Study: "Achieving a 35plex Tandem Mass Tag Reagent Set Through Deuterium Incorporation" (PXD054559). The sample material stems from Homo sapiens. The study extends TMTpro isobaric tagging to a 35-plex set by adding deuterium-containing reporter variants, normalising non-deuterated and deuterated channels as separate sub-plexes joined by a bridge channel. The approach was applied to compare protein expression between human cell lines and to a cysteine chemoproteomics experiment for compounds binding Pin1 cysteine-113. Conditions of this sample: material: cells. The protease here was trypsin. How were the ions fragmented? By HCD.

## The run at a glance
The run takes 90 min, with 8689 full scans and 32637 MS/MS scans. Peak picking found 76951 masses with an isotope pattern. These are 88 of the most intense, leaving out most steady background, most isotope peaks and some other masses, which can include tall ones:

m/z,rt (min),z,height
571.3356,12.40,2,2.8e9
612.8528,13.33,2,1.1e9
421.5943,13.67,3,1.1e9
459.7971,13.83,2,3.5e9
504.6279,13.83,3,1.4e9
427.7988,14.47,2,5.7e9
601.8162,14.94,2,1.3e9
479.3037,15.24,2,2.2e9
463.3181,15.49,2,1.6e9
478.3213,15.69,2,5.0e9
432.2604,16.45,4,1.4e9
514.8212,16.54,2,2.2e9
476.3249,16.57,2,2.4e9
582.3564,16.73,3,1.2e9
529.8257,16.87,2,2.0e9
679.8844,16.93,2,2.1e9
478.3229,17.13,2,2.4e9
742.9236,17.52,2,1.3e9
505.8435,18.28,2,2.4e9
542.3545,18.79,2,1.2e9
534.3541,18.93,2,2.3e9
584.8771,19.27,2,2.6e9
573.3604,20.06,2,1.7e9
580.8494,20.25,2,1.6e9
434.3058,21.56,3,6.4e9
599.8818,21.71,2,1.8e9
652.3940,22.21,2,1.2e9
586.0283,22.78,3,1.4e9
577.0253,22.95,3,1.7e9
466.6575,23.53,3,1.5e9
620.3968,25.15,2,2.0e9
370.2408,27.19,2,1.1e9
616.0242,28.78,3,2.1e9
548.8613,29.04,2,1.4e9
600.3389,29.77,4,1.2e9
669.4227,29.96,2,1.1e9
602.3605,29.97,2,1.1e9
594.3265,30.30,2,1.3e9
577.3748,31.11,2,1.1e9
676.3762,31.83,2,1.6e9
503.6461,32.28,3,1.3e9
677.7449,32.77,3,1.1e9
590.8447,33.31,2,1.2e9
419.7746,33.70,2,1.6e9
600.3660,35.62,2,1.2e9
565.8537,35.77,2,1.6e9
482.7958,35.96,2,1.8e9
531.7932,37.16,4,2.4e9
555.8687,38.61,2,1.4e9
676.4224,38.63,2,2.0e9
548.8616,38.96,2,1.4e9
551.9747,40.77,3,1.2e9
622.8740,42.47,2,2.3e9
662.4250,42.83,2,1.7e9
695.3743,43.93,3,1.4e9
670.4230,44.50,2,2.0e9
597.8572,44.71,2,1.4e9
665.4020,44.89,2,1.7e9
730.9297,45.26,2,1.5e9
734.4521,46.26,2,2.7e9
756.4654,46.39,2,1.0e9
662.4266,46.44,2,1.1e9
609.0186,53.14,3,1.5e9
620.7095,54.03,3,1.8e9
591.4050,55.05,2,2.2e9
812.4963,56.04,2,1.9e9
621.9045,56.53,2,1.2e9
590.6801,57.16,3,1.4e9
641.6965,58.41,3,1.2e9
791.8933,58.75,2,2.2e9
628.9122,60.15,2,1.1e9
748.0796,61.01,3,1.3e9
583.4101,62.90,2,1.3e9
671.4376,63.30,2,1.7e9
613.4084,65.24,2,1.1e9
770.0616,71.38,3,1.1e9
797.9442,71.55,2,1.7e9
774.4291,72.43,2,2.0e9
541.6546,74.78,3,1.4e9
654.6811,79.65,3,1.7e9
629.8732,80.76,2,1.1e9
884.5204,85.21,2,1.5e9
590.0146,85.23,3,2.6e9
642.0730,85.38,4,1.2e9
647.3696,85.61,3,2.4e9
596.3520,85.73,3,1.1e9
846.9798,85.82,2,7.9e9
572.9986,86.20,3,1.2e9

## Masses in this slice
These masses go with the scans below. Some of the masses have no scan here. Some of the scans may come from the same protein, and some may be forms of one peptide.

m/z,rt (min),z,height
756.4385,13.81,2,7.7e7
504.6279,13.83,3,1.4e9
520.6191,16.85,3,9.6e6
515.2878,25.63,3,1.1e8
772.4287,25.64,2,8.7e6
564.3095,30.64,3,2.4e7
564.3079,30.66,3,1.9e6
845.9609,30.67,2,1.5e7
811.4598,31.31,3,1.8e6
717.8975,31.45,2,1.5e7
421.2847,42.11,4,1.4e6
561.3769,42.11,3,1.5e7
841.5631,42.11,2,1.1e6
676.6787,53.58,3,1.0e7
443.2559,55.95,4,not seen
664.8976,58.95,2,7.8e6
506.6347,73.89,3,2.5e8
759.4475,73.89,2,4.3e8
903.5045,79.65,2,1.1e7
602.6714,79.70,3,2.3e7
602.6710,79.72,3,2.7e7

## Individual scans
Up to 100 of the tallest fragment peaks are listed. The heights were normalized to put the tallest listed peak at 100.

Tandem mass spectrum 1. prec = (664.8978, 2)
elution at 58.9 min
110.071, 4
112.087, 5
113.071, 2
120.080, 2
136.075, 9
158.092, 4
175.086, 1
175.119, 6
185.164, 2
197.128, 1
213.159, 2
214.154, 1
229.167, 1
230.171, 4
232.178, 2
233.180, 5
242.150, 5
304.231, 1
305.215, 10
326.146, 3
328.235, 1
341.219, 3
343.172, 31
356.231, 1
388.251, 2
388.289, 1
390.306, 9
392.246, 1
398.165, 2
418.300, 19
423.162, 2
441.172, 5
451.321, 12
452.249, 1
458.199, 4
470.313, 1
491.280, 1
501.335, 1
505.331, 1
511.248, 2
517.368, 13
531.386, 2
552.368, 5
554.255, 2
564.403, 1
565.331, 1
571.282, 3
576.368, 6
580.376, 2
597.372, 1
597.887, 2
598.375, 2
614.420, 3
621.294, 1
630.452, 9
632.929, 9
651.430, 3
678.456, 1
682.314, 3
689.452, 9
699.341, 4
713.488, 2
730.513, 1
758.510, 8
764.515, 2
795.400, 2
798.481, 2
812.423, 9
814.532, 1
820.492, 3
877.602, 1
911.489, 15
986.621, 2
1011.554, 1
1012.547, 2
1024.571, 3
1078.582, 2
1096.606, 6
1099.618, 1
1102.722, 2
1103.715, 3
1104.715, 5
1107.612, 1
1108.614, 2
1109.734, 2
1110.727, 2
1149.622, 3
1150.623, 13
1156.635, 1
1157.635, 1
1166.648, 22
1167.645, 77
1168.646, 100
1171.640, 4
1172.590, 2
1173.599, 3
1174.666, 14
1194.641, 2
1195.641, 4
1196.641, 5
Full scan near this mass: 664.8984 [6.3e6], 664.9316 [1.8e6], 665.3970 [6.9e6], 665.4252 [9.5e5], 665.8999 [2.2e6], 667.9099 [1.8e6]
Peak annotations: 175.119 (y1 +R) | 343.172 (y3 +N[Ammonia-loss]A) | 458.199 (y4 +D) | 571.282 (y5 +I) | 699.341 (y6 +Q) | 812.423 (y7 +L) | 911.489 (y8 +V) | 418.300 (b1 +[TMTpro]-I) | 517.368 (b2 +V) | 630.452 (b3 +L) | 758.510 (b4 +Q) | 986.621 (b6 +ID) | 158.092 (y1-NH3) | 326.146 (y3-NH3) | 441.172 (y4-NH3) | 554.255 (y5-NH3) | 682.314 (y6-NH3) | 795.400 (y7-NH3) | 390.306 (a1) | 730.513 (a4) | 341.219 (int(VLQ)) | 112.087 (imm. R-NH3) | 305.215 (intact tag)
Proposed peptide: [TMTpro]-IVLQIDN[Ammonia-loss]AR
P(correct): 75%
Source protein: Keratin, type I cytoskeletal 18 (KRT18, P05783) (or a close relative), if the peptide is right

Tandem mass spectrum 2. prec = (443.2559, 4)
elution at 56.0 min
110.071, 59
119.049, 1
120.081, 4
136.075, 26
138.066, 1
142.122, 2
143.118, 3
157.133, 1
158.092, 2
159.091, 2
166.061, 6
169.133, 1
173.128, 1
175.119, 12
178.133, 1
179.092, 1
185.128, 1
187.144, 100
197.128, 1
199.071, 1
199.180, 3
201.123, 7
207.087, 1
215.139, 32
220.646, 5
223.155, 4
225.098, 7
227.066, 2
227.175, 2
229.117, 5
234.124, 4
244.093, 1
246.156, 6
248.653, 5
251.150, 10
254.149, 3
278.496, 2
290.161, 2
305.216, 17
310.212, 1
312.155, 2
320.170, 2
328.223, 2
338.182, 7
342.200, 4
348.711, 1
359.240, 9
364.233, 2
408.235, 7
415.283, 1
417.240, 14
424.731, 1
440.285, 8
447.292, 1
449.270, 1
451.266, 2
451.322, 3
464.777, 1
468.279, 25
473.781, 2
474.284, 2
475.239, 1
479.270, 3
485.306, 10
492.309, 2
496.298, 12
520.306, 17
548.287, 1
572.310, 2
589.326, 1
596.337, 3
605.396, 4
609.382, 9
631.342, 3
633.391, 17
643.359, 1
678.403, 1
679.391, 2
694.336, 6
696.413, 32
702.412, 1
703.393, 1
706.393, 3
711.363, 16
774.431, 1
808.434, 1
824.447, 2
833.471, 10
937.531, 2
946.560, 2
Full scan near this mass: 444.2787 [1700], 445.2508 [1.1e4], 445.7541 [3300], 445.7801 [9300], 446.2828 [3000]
Peak annotations: 175.119 (y1 +R) | 246.156 (y2 +A) | 359.240 (y3 +L) | 496.298 (y4 +H) | 248.653 (y4++) | 609.382 (y5 +I) | 696.413 (y6 +S) | 348.711 (y6++) | 833.471 (y7 +H) | 417.240 (y7++) | 278.496 (y7+++) | 946.560 (y8 +I) | 473.781 (y8++) | 468.279 (b1 +[TMTpro]-Y) | 596.337 (b2 +Q) | 711.363 (b3 +D) | 824.447 (b4 +I) | 937.531 (b5 +I) | 158.092 (y1-NH3) | 479.270 (y4-NH3) | 678.403 (y6-H2O) | 679.391 (y6-NH3) | 408.235 (y7-H2O++) | 464.777 (y8-H2O++) | 643.359 (y11-NH3++) | 694.336 (b3-NH3) | 572.310 (b7-H2O++) | 440.285 (a1) | 157.133 (int(LA-CO)) | 173.128 (int(SI-CO)) | 185.128 (int(LA)) | 199.180 (int(II-CO)) | 201.123 (int(SI)) | 207.087 (int(HS-H2O)) | 223.155 (int(IH-CO)) | 225.098 (int(HS)) | 227.175 (int(II)) | 229.117 (int(DI)) | 244.093 (int(QD)) | 251.150 (int(IH)) | 320.170 (int(IHS-H2O)) | 338.182 (int(IHS)) | 342.200 (int(DII)) | 364.233 (int(IIH)) | 451.266 (int(IIHS)) | 475.239 (int(HSIH)) | 110.071 (imm. H) | 136.075 (imm. Y) | 305.216 (intact tag) | 474.284 (y8++ isotope)
Proposed peptide: [TMTpro]-YQDIIHSIHLAR
P(correct): 99%
Source protein: Tyrosine-protein kinase BAZ1B (BAZ1B, Q9UIG0)

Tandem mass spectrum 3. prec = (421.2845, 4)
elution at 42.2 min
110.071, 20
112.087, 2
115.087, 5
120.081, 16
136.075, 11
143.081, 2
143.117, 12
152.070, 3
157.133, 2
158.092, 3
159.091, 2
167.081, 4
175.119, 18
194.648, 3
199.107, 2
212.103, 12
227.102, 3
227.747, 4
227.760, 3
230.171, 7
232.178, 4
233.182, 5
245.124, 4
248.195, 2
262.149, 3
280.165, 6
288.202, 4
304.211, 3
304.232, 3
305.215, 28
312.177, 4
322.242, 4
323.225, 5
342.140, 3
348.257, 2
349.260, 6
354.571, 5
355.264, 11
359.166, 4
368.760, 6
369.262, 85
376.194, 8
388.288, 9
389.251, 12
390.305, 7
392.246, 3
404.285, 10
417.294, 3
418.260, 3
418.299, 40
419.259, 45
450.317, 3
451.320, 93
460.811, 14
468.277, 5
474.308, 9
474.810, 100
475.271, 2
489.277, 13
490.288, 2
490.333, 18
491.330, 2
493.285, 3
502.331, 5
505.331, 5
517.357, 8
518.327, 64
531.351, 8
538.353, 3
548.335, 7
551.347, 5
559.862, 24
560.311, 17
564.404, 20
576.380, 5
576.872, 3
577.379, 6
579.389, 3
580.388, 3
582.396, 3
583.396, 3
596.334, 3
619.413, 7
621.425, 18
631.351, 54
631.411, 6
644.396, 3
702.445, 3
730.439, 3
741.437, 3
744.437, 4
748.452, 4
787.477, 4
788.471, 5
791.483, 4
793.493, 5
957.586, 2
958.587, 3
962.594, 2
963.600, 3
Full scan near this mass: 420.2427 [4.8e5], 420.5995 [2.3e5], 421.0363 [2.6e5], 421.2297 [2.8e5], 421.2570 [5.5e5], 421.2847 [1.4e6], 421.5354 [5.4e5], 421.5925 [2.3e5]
Peak annotations: 451.320 (y1 +K[TMTpro]) | 564.404 (y2 +L) | 621.425 (y3 +G) | 369.262 (b1++ +[TMTpro]-K[TMTpro]) | 474.810 (b3++ +PN) | 531.351 (b4++ +L) | 559.862 (b5++ +G) | 551.347 (b5-NH3++) | 305.215 (intact tag)
Proposed peptide: [TMTpro]-K[TMTpro]PNLGLK[TMTpro]
P(correct): 95%
Source protein: Tyrosine-protein kinase BAZ1B (BAZ1B, Q9UIG0)

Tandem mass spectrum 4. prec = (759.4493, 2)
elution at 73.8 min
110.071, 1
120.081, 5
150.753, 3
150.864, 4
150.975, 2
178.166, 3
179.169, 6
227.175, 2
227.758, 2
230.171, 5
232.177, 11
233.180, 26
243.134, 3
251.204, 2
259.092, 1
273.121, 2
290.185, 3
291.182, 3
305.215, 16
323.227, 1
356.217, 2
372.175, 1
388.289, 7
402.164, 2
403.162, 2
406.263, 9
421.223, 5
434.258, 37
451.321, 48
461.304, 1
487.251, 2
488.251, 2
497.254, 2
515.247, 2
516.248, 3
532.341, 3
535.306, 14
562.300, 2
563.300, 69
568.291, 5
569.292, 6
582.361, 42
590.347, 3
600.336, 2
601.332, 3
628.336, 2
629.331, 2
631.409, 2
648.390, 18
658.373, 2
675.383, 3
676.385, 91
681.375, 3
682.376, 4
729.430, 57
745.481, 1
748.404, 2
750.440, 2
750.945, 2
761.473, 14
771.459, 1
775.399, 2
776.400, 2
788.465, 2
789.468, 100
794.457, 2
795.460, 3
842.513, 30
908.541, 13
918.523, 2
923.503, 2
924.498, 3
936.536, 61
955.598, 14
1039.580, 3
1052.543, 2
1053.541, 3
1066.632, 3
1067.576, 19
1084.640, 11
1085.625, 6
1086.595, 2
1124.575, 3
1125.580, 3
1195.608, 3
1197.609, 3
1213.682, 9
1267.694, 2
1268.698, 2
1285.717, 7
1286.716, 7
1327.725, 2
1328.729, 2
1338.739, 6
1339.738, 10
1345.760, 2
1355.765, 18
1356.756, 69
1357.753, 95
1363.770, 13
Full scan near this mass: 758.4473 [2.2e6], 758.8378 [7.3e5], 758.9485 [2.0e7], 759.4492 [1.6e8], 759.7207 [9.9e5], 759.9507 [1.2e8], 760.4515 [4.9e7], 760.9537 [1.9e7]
Peak annotations: 451.321 (y1 +K[TMTpro]) | 582.361 (y2 +M) | 729.430 (y3 +F) | 842.513 (y4 +L) | 955.598 (y5 +L) | 1084.640 (y6 +E) | 434.258 (b1 +[TMTpro]-E) | 563.300 (b2 +E) | 676.385 (b3 +L) | 789.468 (b4 +L) | 936.536 (b5 +F) | 1067.576 (b6 +M) | 1066.632 (y6-H2O) | 658.373 (b3-H2O) | 771.459 (b4-H2O) | 918.523 (b5-H2O) | 406.263 (a1) | 535.306 (a2) | 648.390 (a3) | 761.473 (a4) | 908.541 (a5) | 1039.580 (a6) | 750.440 (precursor-H2O++) | 227.175 (int(LL)) | 243.134 (int(EL)) | 356.217 (int(ELL)) | 120.081 (imm. F) | 305.215 (intact tag) | 750.945 (precursor-H2O++ isotope)
Proposed peptide: [TMTpro]-EELLFMK[TMTpro]
P(correct): 99%
Source protein: Keratin, type I cytoskeletal 18 (KRT18, P05783) (or a close relative)

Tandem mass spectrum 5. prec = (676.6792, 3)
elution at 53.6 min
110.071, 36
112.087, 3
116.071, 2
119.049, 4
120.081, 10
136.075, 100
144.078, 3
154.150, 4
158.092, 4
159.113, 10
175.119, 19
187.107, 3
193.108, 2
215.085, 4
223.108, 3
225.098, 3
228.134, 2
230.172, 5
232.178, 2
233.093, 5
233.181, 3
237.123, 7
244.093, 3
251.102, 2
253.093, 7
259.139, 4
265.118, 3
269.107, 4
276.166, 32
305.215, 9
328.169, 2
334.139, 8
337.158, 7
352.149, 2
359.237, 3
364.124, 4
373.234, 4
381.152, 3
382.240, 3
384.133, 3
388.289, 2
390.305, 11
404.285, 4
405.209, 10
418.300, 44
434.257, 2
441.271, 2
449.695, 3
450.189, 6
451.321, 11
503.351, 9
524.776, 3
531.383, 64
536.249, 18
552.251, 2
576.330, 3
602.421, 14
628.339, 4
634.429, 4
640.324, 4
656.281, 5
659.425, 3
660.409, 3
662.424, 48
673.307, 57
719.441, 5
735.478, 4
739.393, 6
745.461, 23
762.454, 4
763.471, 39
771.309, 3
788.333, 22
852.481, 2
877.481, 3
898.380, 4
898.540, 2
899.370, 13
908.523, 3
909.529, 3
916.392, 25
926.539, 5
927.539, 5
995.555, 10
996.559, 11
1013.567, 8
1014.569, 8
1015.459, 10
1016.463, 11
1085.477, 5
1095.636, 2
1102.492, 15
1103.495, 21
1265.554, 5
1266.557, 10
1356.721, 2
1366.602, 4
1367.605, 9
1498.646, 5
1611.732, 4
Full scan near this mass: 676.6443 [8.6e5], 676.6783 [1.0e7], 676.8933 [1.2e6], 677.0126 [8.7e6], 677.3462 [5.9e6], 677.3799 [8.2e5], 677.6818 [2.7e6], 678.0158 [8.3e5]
Peak annotations: 175.119 (y1 +R) | 276.166 (y2 +T) | 405.209 (y3 +E) | 536.249 (y4 +M) | 673.307 (y5 +H) | 337.158 (y5++) | 788.333 (y6 +D) | 916.392 (y7 +Q) | 1015.459 (y8 +V) | 1102.492 (y9 +S) | 1265.554 (y10 +Y) | 1366.602 (y11 +T) | 418.300 (b1 +[TMTpro]-I) | 531.383 (b2 +L) | 662.424 (b3 +M) | 763.471 (b4 +T) | 926.539 (b5 +Y) | 1013.567 (b6 +S) | 158.092 (y1-NH3) | 259.139 (y2-NH3) | 656.281 (y5-NH3) | 771.309 (y6-NH3) | 898.380 (y7-H2O) | 899.370 (y7-NH3) | 449.695 (y7-H2O++) | 450.189 (y7-NH3++) | 1085.477 (y9-NH3) | 745.461 (b4-H2O) | 908.523 (b5-H2O) | 995.555 (b6-H2O) | 390.305 (a1) | 634.429 (a3) | 735.478 (a4) | 898.540 (a5) | 159.113 (int(SV-CO)) | 187.107 (int(SV)) | 215.085 (int(MT-H2O)) | 223.108 (int(YS-CO)) | 225.098 (int(DH-CO)) | 228.134 (int(VQ)) | 233.093 (int(MT)) | 237.123 (int(TY-CO)) | 244.093 (int(QD)) | 251.102 (int(YS)) | 253.093 (int(DH)) | 265.118 (int(TY)) | 269.107 (int(HM)) | 334.139 (int(TYS-H2O)) | 352.149 (int(TYS)) | 381.152 (int(QDH)) | 384.133 (int(DHM)) | 110.071 (imm. H) | 112.087 (imm. R-NH3) | 136.075 (imm. Y) | 305.215 (intact tag) | 909.529 (b5-H2O isotope) | 927.539 (b5 isotope) | 996.559 (b6-H2O isotope) | 1014.569 (b6 isotope) | 1016.463 (y8 isotope)
Proposed peptide: [TMTpro]-ILMTYSVQDHMETR
P(correct): 99%
Source protein: Tyrosine-protein kinase BAZ1B (BAZ1B, Q9UIG0)

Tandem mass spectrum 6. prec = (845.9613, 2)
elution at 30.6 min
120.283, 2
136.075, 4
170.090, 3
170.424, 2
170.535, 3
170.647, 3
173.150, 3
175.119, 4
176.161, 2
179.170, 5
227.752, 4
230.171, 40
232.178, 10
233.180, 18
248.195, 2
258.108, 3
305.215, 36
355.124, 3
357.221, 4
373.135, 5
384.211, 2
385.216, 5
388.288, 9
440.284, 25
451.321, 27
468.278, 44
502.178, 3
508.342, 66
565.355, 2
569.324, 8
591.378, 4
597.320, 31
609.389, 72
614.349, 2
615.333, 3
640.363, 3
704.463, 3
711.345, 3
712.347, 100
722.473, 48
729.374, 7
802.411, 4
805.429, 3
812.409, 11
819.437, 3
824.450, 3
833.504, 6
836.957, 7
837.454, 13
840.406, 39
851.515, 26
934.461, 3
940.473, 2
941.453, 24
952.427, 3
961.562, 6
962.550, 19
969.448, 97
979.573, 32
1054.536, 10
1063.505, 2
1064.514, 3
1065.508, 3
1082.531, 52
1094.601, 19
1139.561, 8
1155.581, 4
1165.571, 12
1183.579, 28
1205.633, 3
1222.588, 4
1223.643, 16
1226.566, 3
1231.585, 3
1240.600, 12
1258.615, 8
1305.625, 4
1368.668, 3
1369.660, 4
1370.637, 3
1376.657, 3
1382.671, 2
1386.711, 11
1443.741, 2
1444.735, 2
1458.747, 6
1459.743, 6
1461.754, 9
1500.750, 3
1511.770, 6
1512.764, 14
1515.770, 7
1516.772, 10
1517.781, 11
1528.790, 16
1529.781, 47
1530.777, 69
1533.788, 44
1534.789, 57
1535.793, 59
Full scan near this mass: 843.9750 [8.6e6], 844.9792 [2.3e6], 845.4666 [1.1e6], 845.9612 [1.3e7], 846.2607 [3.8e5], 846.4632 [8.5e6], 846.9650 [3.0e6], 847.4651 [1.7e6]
Peak annotations: 451.321 (y1 +K[TMTpro]) | 508.342 (y2 +G) | 609.389 (y3 +T) | 722.473 (y4 +L) | 851.515 (y5 +E) | 979.573 (y6 +Q) | 1094.601 (y7 +D) | 1223.643 (y8 +E) | 468.278 (b1 +[TMTpro]-Y) | 597.320 (b2 +E) | 712.347 (b3 +D) | 840.406 (b4 +Q) | 969.448 (b5 +E) | 1082.531 (b6 +L) | 1183.579 (b7 +T) | 1240.600 (b8 +G) | 591.378 (y3-H2O) | 704.463 (y4-H2O) | 833.504 (y5-H2O) | 961.562 (y6-H2O) | 962.550 (y6-NH3) | 1205.633 (y8-H2O) | 952.427 (b5-NH3) | 1064.514 (b6-H2O) | 1065.508 (b6-NH3) | 1165.571 (b7-H2O) | 1222.588 (b8-H2O) | 440.284 (a1) | 569.324 (a2) | 812.409 (a4) | 941.453 (a5) | 1054.536 (a6) | 1155.581 (a7) | 836.957 (precursor-H2O++) | 837.454 (precursor-NH3++) | 258.108 (int(QE)) | 355.124 (int(EDQ-H2O)) | 373.135 (int(EDQ)) | 502.178 (int(EDQE)) | 136.075 (imm. Y) | 305.215 (intact tag)
Proposed peptide: [TMTpro]-YEDQELTGK[TMTpro]
P(correct): 99%
Source protein: Tyrosine-protein kinase BAZ1B (BAZ1B, Q9UIG0)

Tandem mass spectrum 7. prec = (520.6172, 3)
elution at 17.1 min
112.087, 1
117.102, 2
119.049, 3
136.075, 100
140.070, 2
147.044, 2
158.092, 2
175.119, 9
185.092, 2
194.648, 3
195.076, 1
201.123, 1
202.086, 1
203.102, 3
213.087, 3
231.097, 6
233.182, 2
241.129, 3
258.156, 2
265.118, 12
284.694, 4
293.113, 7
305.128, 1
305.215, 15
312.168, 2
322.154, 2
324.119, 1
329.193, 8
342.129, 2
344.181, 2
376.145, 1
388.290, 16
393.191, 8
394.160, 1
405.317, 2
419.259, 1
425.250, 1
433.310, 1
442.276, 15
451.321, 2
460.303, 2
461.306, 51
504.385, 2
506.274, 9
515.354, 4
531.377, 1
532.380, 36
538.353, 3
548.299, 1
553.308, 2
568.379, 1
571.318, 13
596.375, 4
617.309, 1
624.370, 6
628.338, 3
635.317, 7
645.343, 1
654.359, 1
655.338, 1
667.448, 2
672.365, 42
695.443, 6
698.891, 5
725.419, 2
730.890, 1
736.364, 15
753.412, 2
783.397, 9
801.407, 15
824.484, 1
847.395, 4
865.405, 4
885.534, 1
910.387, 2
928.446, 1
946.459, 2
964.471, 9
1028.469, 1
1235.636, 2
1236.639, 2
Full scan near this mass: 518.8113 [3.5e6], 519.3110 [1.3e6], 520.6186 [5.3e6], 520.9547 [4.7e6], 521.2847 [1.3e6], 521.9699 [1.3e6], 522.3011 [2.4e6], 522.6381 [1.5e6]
Peak annotations: 175.119 (y1 +R) | 322.154 (y2 +M[Oxidation]) | 393.191 (y3 +A) | 506.274 (y4 +L) | 635.317 (y5 +E) | 736.364 (y6 +T) | 865.405 (y7 +E) | 1028.469 (y8 +Y) | 730.890 (y9++ +K[TMTpro]) | 532.380 (b2 +VK[TMTpro]) | 695.443 (b3 +Y) | 824.484 (b4 +E) | 158.092 (y1-NH3) | 258.156 (y2-CH4SO) | 305.128 (y2-NH3) | 329.193 (y3-CH4SO) | 442.276 (y4-CH4SO) | 571.318 (y5-CH4SO) | 617.309 (y5-H2O) | 672.365 (y6-CH4SO) | 801.407 (y7-CH4SO) | 847.395 (y7-H2O) | 964.471 (y8-CH4SO) | 698.891 (y9-CH4SO++) | 515.354 (b2-NH3) | 504.385 (a2) | 667.448 (a3) | 203.102 (int(ET-CO)) | 213.087 (int(ET-H2O)) | 231.097 (int(ET)) | 265.118 (int(YE-CO)) | 293.113 (int(YE)) | 344.181 (int(TEL)) | 394.160 (int(YET)) | 568.379 (int(K[TMTpro]Y-CO)) | 596.375 (int(K[TMTpro]Y)) | 725.419 (int(K[TMTpro]YE)) | 112.087 (imm. R-NH3) | 136.075 (imm. Y) | 305.215 (intact tag)
Proposed peptide: VK[TMTpro]YETELAM[Oxidation]R
P(correct): 99%
Source protein: Keratin, type I cytoskeletal 18 (KRT18, P05783) (or a close relative)

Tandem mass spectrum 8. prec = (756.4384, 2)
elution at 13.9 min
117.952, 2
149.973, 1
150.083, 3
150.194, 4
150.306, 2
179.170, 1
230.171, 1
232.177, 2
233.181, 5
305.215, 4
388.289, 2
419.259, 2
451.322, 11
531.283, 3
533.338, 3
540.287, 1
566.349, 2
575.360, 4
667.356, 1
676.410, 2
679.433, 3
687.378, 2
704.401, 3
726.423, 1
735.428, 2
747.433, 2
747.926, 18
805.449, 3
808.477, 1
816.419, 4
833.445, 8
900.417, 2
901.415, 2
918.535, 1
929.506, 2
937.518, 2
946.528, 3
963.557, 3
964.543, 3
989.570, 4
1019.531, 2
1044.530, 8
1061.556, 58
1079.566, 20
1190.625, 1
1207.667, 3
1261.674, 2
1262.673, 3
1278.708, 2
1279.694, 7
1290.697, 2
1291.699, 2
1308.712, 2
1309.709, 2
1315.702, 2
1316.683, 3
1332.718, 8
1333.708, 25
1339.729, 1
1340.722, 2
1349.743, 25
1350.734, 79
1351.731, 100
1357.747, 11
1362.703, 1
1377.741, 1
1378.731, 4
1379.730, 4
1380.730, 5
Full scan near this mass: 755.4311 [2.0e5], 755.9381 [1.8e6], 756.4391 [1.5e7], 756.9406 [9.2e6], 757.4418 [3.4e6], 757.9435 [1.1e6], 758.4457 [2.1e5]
Peak annotations: 451.322 (y1 +K[TMTpro]) | 566.349 (y2 +D) | 679.433 (y3 +L) | 808.477 (y4 +E) | 937.518 (y5 +E) | 419.259 (b1 +[TMTpro]-N) | 575.360 (b2 +R) | 704.401 (b3 +E) | 833.445 (b4 +E) | 946.528 (b5 +L) | 1061.556 (b6 +D) | 531.283 (b6++) | 687.378 (b3-NH3) | 816.419 (b4-NH3) | 929.506 (b5-NH3) | 1044.530 (b6-NH3) | 676.410 (a3) | 805.449 (a4) | 918.535 (a5) | 747.433 (precursor-H2O++) | 747.926 (precursor-NH3++) | 305.215 (intact tag)
Proposed peptide: [TMTpro]-NREELDK[TMTpro]
P(correct): 99%
Source protein: Keratin, type I cytoskeletal 18 (KRT18, P05783) (or a close relative)

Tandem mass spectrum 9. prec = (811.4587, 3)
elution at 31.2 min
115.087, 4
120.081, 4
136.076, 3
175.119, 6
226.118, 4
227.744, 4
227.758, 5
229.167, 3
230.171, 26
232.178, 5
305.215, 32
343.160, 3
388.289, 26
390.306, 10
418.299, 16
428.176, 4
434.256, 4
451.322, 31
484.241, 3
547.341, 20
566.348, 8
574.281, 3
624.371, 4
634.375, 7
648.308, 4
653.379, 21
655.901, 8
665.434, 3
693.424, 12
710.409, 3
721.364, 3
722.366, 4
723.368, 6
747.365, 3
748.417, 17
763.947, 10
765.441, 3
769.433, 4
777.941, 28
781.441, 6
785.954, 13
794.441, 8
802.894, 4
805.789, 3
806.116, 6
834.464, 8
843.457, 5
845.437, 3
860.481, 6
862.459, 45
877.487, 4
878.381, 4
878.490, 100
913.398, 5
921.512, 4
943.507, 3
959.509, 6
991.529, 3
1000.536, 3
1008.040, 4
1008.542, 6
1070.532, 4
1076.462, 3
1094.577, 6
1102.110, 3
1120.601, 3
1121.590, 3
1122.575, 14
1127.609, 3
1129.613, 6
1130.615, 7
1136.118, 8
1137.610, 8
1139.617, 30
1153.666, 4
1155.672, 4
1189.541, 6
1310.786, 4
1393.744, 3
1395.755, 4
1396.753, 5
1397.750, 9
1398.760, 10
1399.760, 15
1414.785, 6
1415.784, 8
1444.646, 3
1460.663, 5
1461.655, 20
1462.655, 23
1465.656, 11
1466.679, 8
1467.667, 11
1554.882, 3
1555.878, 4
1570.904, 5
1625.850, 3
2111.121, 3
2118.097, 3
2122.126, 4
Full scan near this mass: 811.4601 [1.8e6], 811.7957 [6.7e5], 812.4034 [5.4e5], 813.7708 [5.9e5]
Peak annotations: 451.322 (y1 +K[TMTpro]) | 566.348 (y2 +D) | 653.379 (y3 +S) | 781.441 (y4 +Q) | 878.490 (y5 +P) | 1310.786 (y6 +K[TMTpro]) | 655.901 (y6++) | 1570.904 (y8 +PY) | 785.954 (y8++) | 943.507 (y11++ +SNN) | 1008.040 (y12++ +E) | 418.299 (b1 +[TMTpro]-L) | 547.341 (b2 +E) | 634.375 (b3 +S) | 748.417 (b4 +N) | 862.459 (b5 +N) | 959.509 (b6 +P) | 1122.575 (b7 +Y) | 1554.882 (b8 +K[TMTpro]) | 777.941 (b8++) | 991.529 (b12++) | 860.481 (y5-H2O) | 834.464 (y9-NH3++) | 845.437 (b5-NH3) | 769.433 (b8-NH3++) | 390.306 (a1) | 1094.577 (a7) | 805.789 (precursor-NH3+++) | 226.118 (int(PQ)) | 428.176 (int(PQSD)) | 693.424 (int(PYK[TMTpro])) | 136.076 (imm. Y) | 305.215 (intact tag) | 806.116 (precursor-NH3+++ isotope) | 1008.542 (y12++ isotope) | 1555.878 (b8 isotope)
Proposed peptide: [TMTpro]-LESNNPYK[TMTpro]PQSDK[TMTpro]
P(correct): 99%
Source protein: Centrosomal P4.1-associated protein (CPAP, Q9HC77)

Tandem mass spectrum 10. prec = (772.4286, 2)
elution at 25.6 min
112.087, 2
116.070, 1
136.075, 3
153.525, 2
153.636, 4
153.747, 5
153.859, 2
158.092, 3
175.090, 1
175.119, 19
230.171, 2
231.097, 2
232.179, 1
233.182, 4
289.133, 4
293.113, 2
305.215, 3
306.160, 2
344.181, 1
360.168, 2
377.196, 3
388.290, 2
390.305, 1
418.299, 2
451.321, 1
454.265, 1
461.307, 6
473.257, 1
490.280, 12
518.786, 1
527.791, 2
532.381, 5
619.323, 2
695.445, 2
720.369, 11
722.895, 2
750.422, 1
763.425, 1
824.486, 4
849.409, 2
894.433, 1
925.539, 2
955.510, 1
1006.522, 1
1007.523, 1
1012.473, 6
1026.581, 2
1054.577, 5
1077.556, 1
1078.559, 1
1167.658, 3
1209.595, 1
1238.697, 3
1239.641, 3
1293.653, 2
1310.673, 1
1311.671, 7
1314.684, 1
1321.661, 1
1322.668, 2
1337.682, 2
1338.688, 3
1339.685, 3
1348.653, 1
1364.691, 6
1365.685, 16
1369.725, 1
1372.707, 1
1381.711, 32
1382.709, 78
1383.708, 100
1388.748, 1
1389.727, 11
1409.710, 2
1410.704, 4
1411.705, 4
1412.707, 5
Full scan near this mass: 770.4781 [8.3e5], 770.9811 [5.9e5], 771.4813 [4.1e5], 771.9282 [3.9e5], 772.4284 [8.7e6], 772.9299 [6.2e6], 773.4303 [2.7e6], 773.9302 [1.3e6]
Against scan 7, this peptide measures about 15.99 Da lighter. The peaks in common include that scan's b2, b3, b4 and y1. Moved by the same mass: scan 7's y2 to 306.160, y3 to 377.196, y4 to 490.280, y5 to 619.323, y6 to 720.369.
Peak annotations: 175.119 (y1 +R) | 306.160 (y2 +M) | 377.196 (y3 +A) | 490.280 (y4 +L) | 619.323 (y5 +E) | 720.369 (y6 +T) | 849.409 (y7 +E) | 1012.473 (y8 +Y) | 722.895 (y9++ +K[TMTpro]) | 532.381 (b2 +VK[TMTpro]) | 695.445 (b3 +Y) | 824.486 (b4 +E) | 925.539 (b5 +T) | 1054.577 (b6 +E) | 527.791 (b6++) | 1167.658 (b7 +L) | 1238.697 (b8 +A) | 1369.725 (b9 +M) | 158.092 (y1-NH3) | 289.133 (y2-NH3) | 360.168 (y3-NH3) | 473.257 (y4-NH3) | 454.265 (b5-H2O++) | 518.786 (b6-H2O++) | 1026.581 (a6) | 763.425 (precursor-H2O++) | 344.181 (int(TEL)) | 112.087 (imm. R-NH3) | 136.075 (imm. Y) | 305.215 (intact tag)
Proposed peptide: VK[TMTpro]YETELAMR
P(correct): 99%
Source protein: Keratin, type I cytoskeletal 18 (KRT18, P05783) (or a close relative)

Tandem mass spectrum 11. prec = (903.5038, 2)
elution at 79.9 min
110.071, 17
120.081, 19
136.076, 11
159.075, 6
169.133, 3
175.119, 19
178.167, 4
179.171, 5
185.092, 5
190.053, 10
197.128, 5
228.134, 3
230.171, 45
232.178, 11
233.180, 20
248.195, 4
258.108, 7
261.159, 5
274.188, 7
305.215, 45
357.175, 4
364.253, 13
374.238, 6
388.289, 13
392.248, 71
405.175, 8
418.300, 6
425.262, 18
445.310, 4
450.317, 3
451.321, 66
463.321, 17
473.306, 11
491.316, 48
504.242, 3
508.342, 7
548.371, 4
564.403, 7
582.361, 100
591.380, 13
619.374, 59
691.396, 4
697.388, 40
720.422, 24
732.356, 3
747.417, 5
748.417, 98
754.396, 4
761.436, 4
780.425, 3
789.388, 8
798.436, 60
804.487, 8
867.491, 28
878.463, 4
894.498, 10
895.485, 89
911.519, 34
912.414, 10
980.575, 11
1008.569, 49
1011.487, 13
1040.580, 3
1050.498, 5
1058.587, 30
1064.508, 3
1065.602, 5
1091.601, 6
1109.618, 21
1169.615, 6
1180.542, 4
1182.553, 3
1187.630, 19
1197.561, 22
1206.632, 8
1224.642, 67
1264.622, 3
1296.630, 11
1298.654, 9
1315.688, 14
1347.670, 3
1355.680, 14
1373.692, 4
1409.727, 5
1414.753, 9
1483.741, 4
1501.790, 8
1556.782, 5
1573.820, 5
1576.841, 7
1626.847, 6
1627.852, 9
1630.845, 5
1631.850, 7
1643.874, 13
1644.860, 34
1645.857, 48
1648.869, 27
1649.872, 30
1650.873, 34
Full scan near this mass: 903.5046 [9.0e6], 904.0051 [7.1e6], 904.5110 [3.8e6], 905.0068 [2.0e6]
Peak annotations: 451.321 (y1 +K[TMTpro]) | 582.361 (y2 +M) | 697.388 (y3 +D) | 798.436 (y4 +T) | 911.519 (y5 +L) | 1058.587 (y6 +F) | 1187.630 (y7 +E) | 1315.688 (y8 +Q) | 1414.753 (y9 +V) | 392.248 (b1 +[TMTpro]-S) | 491.316 (b2 +V) | 619.374 (b3 +Q) | 748.417 (b4 +E) | 895.485 (b5 +F) | 1008.569 (b6 +L) | 1109.618 (b7 +T) | 1224.642 (b8 +D) | 1355.680 (b9 +M) | 780.425 (y4-H2O) | 1040.580 (y6-H2O) | 1169.615 (y7-H2O) | 1298.654 (y8-NH3) | 473.306 (b2-H2O) | 878.463 (b5-NH3) | 1091.601 (b7-H2O) | 1206.632 (b8-H2O) | 364.253 (a1) | 463.321 (a2) | 591.380 (a3) | 720.422 (a4) | 867.491 (a5) | 980.575 (a6) | 894.498 (precursor-H2O++) | 228.134 (int(VQ)) | 258.108 (int(QE)) | 261.159 (int(FL)) | 357.175 (int(VQE)) | 405.175 (int(QEF)) | 504.242 (int(VQEF)) | 120.081 (imm. F) | 305.215 (intact tag)
Proposed peptide: [TMTpro]-SVQEFLTDMK[TMTpro]
P(correct): 99%
Source protein: Tyrosine-protein kinase BAZ1B (BAZ1B, Q9UIG0)

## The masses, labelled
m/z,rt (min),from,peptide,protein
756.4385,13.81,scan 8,[TMTpro]-NREELDK[TMTpro],KRT18 (or a close relative)
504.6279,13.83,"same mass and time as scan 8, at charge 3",[TMTpro]-NREELDK[TMTpro],KRT18 (or a close relative)
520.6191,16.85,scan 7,VK[TMTpro]YETELAM[Oxidation]R,KRT18 (or a close relative)
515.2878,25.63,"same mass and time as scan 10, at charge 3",VK[TMTpro]YETELAMR,KRT18 (or a close relative)
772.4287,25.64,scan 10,VK[TMTpro]YETELAMR,KRT18 (or a close relative)
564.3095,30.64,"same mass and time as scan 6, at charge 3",[TMTpro]-YEDQELTGK[TMTpro],BAZ1B
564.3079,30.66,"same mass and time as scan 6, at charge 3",[TMTpro]-YEDQELTGK[TMTpro],BAZ1B
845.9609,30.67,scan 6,[TMTpro]-YEDQELTGK[TMTpro],BAZ1B
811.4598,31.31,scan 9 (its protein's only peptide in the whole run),[TMTpro]-LESNNPYK[TMTpro]PQSDK[TMTpro],CPAP (rests on one peptide)
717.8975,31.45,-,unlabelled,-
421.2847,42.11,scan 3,[TMTpro]-K[TMTpro]PNLGLK[TMTpro],BAZ1B
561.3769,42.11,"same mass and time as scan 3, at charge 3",[TMTpro]-K[TMTpro]PNLGLK[TMTpro],BAZ1B
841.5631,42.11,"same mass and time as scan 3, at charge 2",[TMTpro]-K[TMTpro]PNLGLK[TMTpro],BAZ1B
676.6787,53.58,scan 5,[TMTpro]-ILMTYSVQDHMETR,BAZ1B
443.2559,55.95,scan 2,[TMTpro]-YQDIIHSIHLAR,BAZ1B
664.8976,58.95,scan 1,[TMTpro]-IVLQIDN[Ammonia-loss]AR (uncertain),"KRT18 (or a close relative), if the peptide is right"
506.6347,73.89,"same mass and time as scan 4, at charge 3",[TMTpro]-EELLFMK[TMTpro],KRT18 (or a close relative)
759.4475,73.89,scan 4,[TMTpro]-EELLFMK[TMTpro],KRT18 (or a close relative)
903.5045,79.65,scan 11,[TMTpro]-SVQEFLTDMK[TMTpro],BAZ1B
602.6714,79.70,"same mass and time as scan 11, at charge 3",[TMTpro]-SVQEFLTDMK[TMTpro],BAZ1B
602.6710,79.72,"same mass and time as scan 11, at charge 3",[TMTpro]-SVQEFLTDMK[TMTpro],BAZ1B

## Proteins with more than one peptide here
- Scans 2, 3, 5, 6 and 11: 5 peptides of Tyrosine-protein kinase BAZ1B (BAZ1B, Q9UIG0). These scans cover residues 580-588, 756-769, 1025-1043 and 1400-1409 of its 1483 residues.
- Scans 4, 7, 8 and 10: 3 peptides of Keratin, type I cytoskeletal 18 (KRT18, P05783). These scans cover residues 166-175, 208-214 and 263-269 of its 430 residues. 1 of the peptides could also come from a close relative. Scan 1 may belong here too.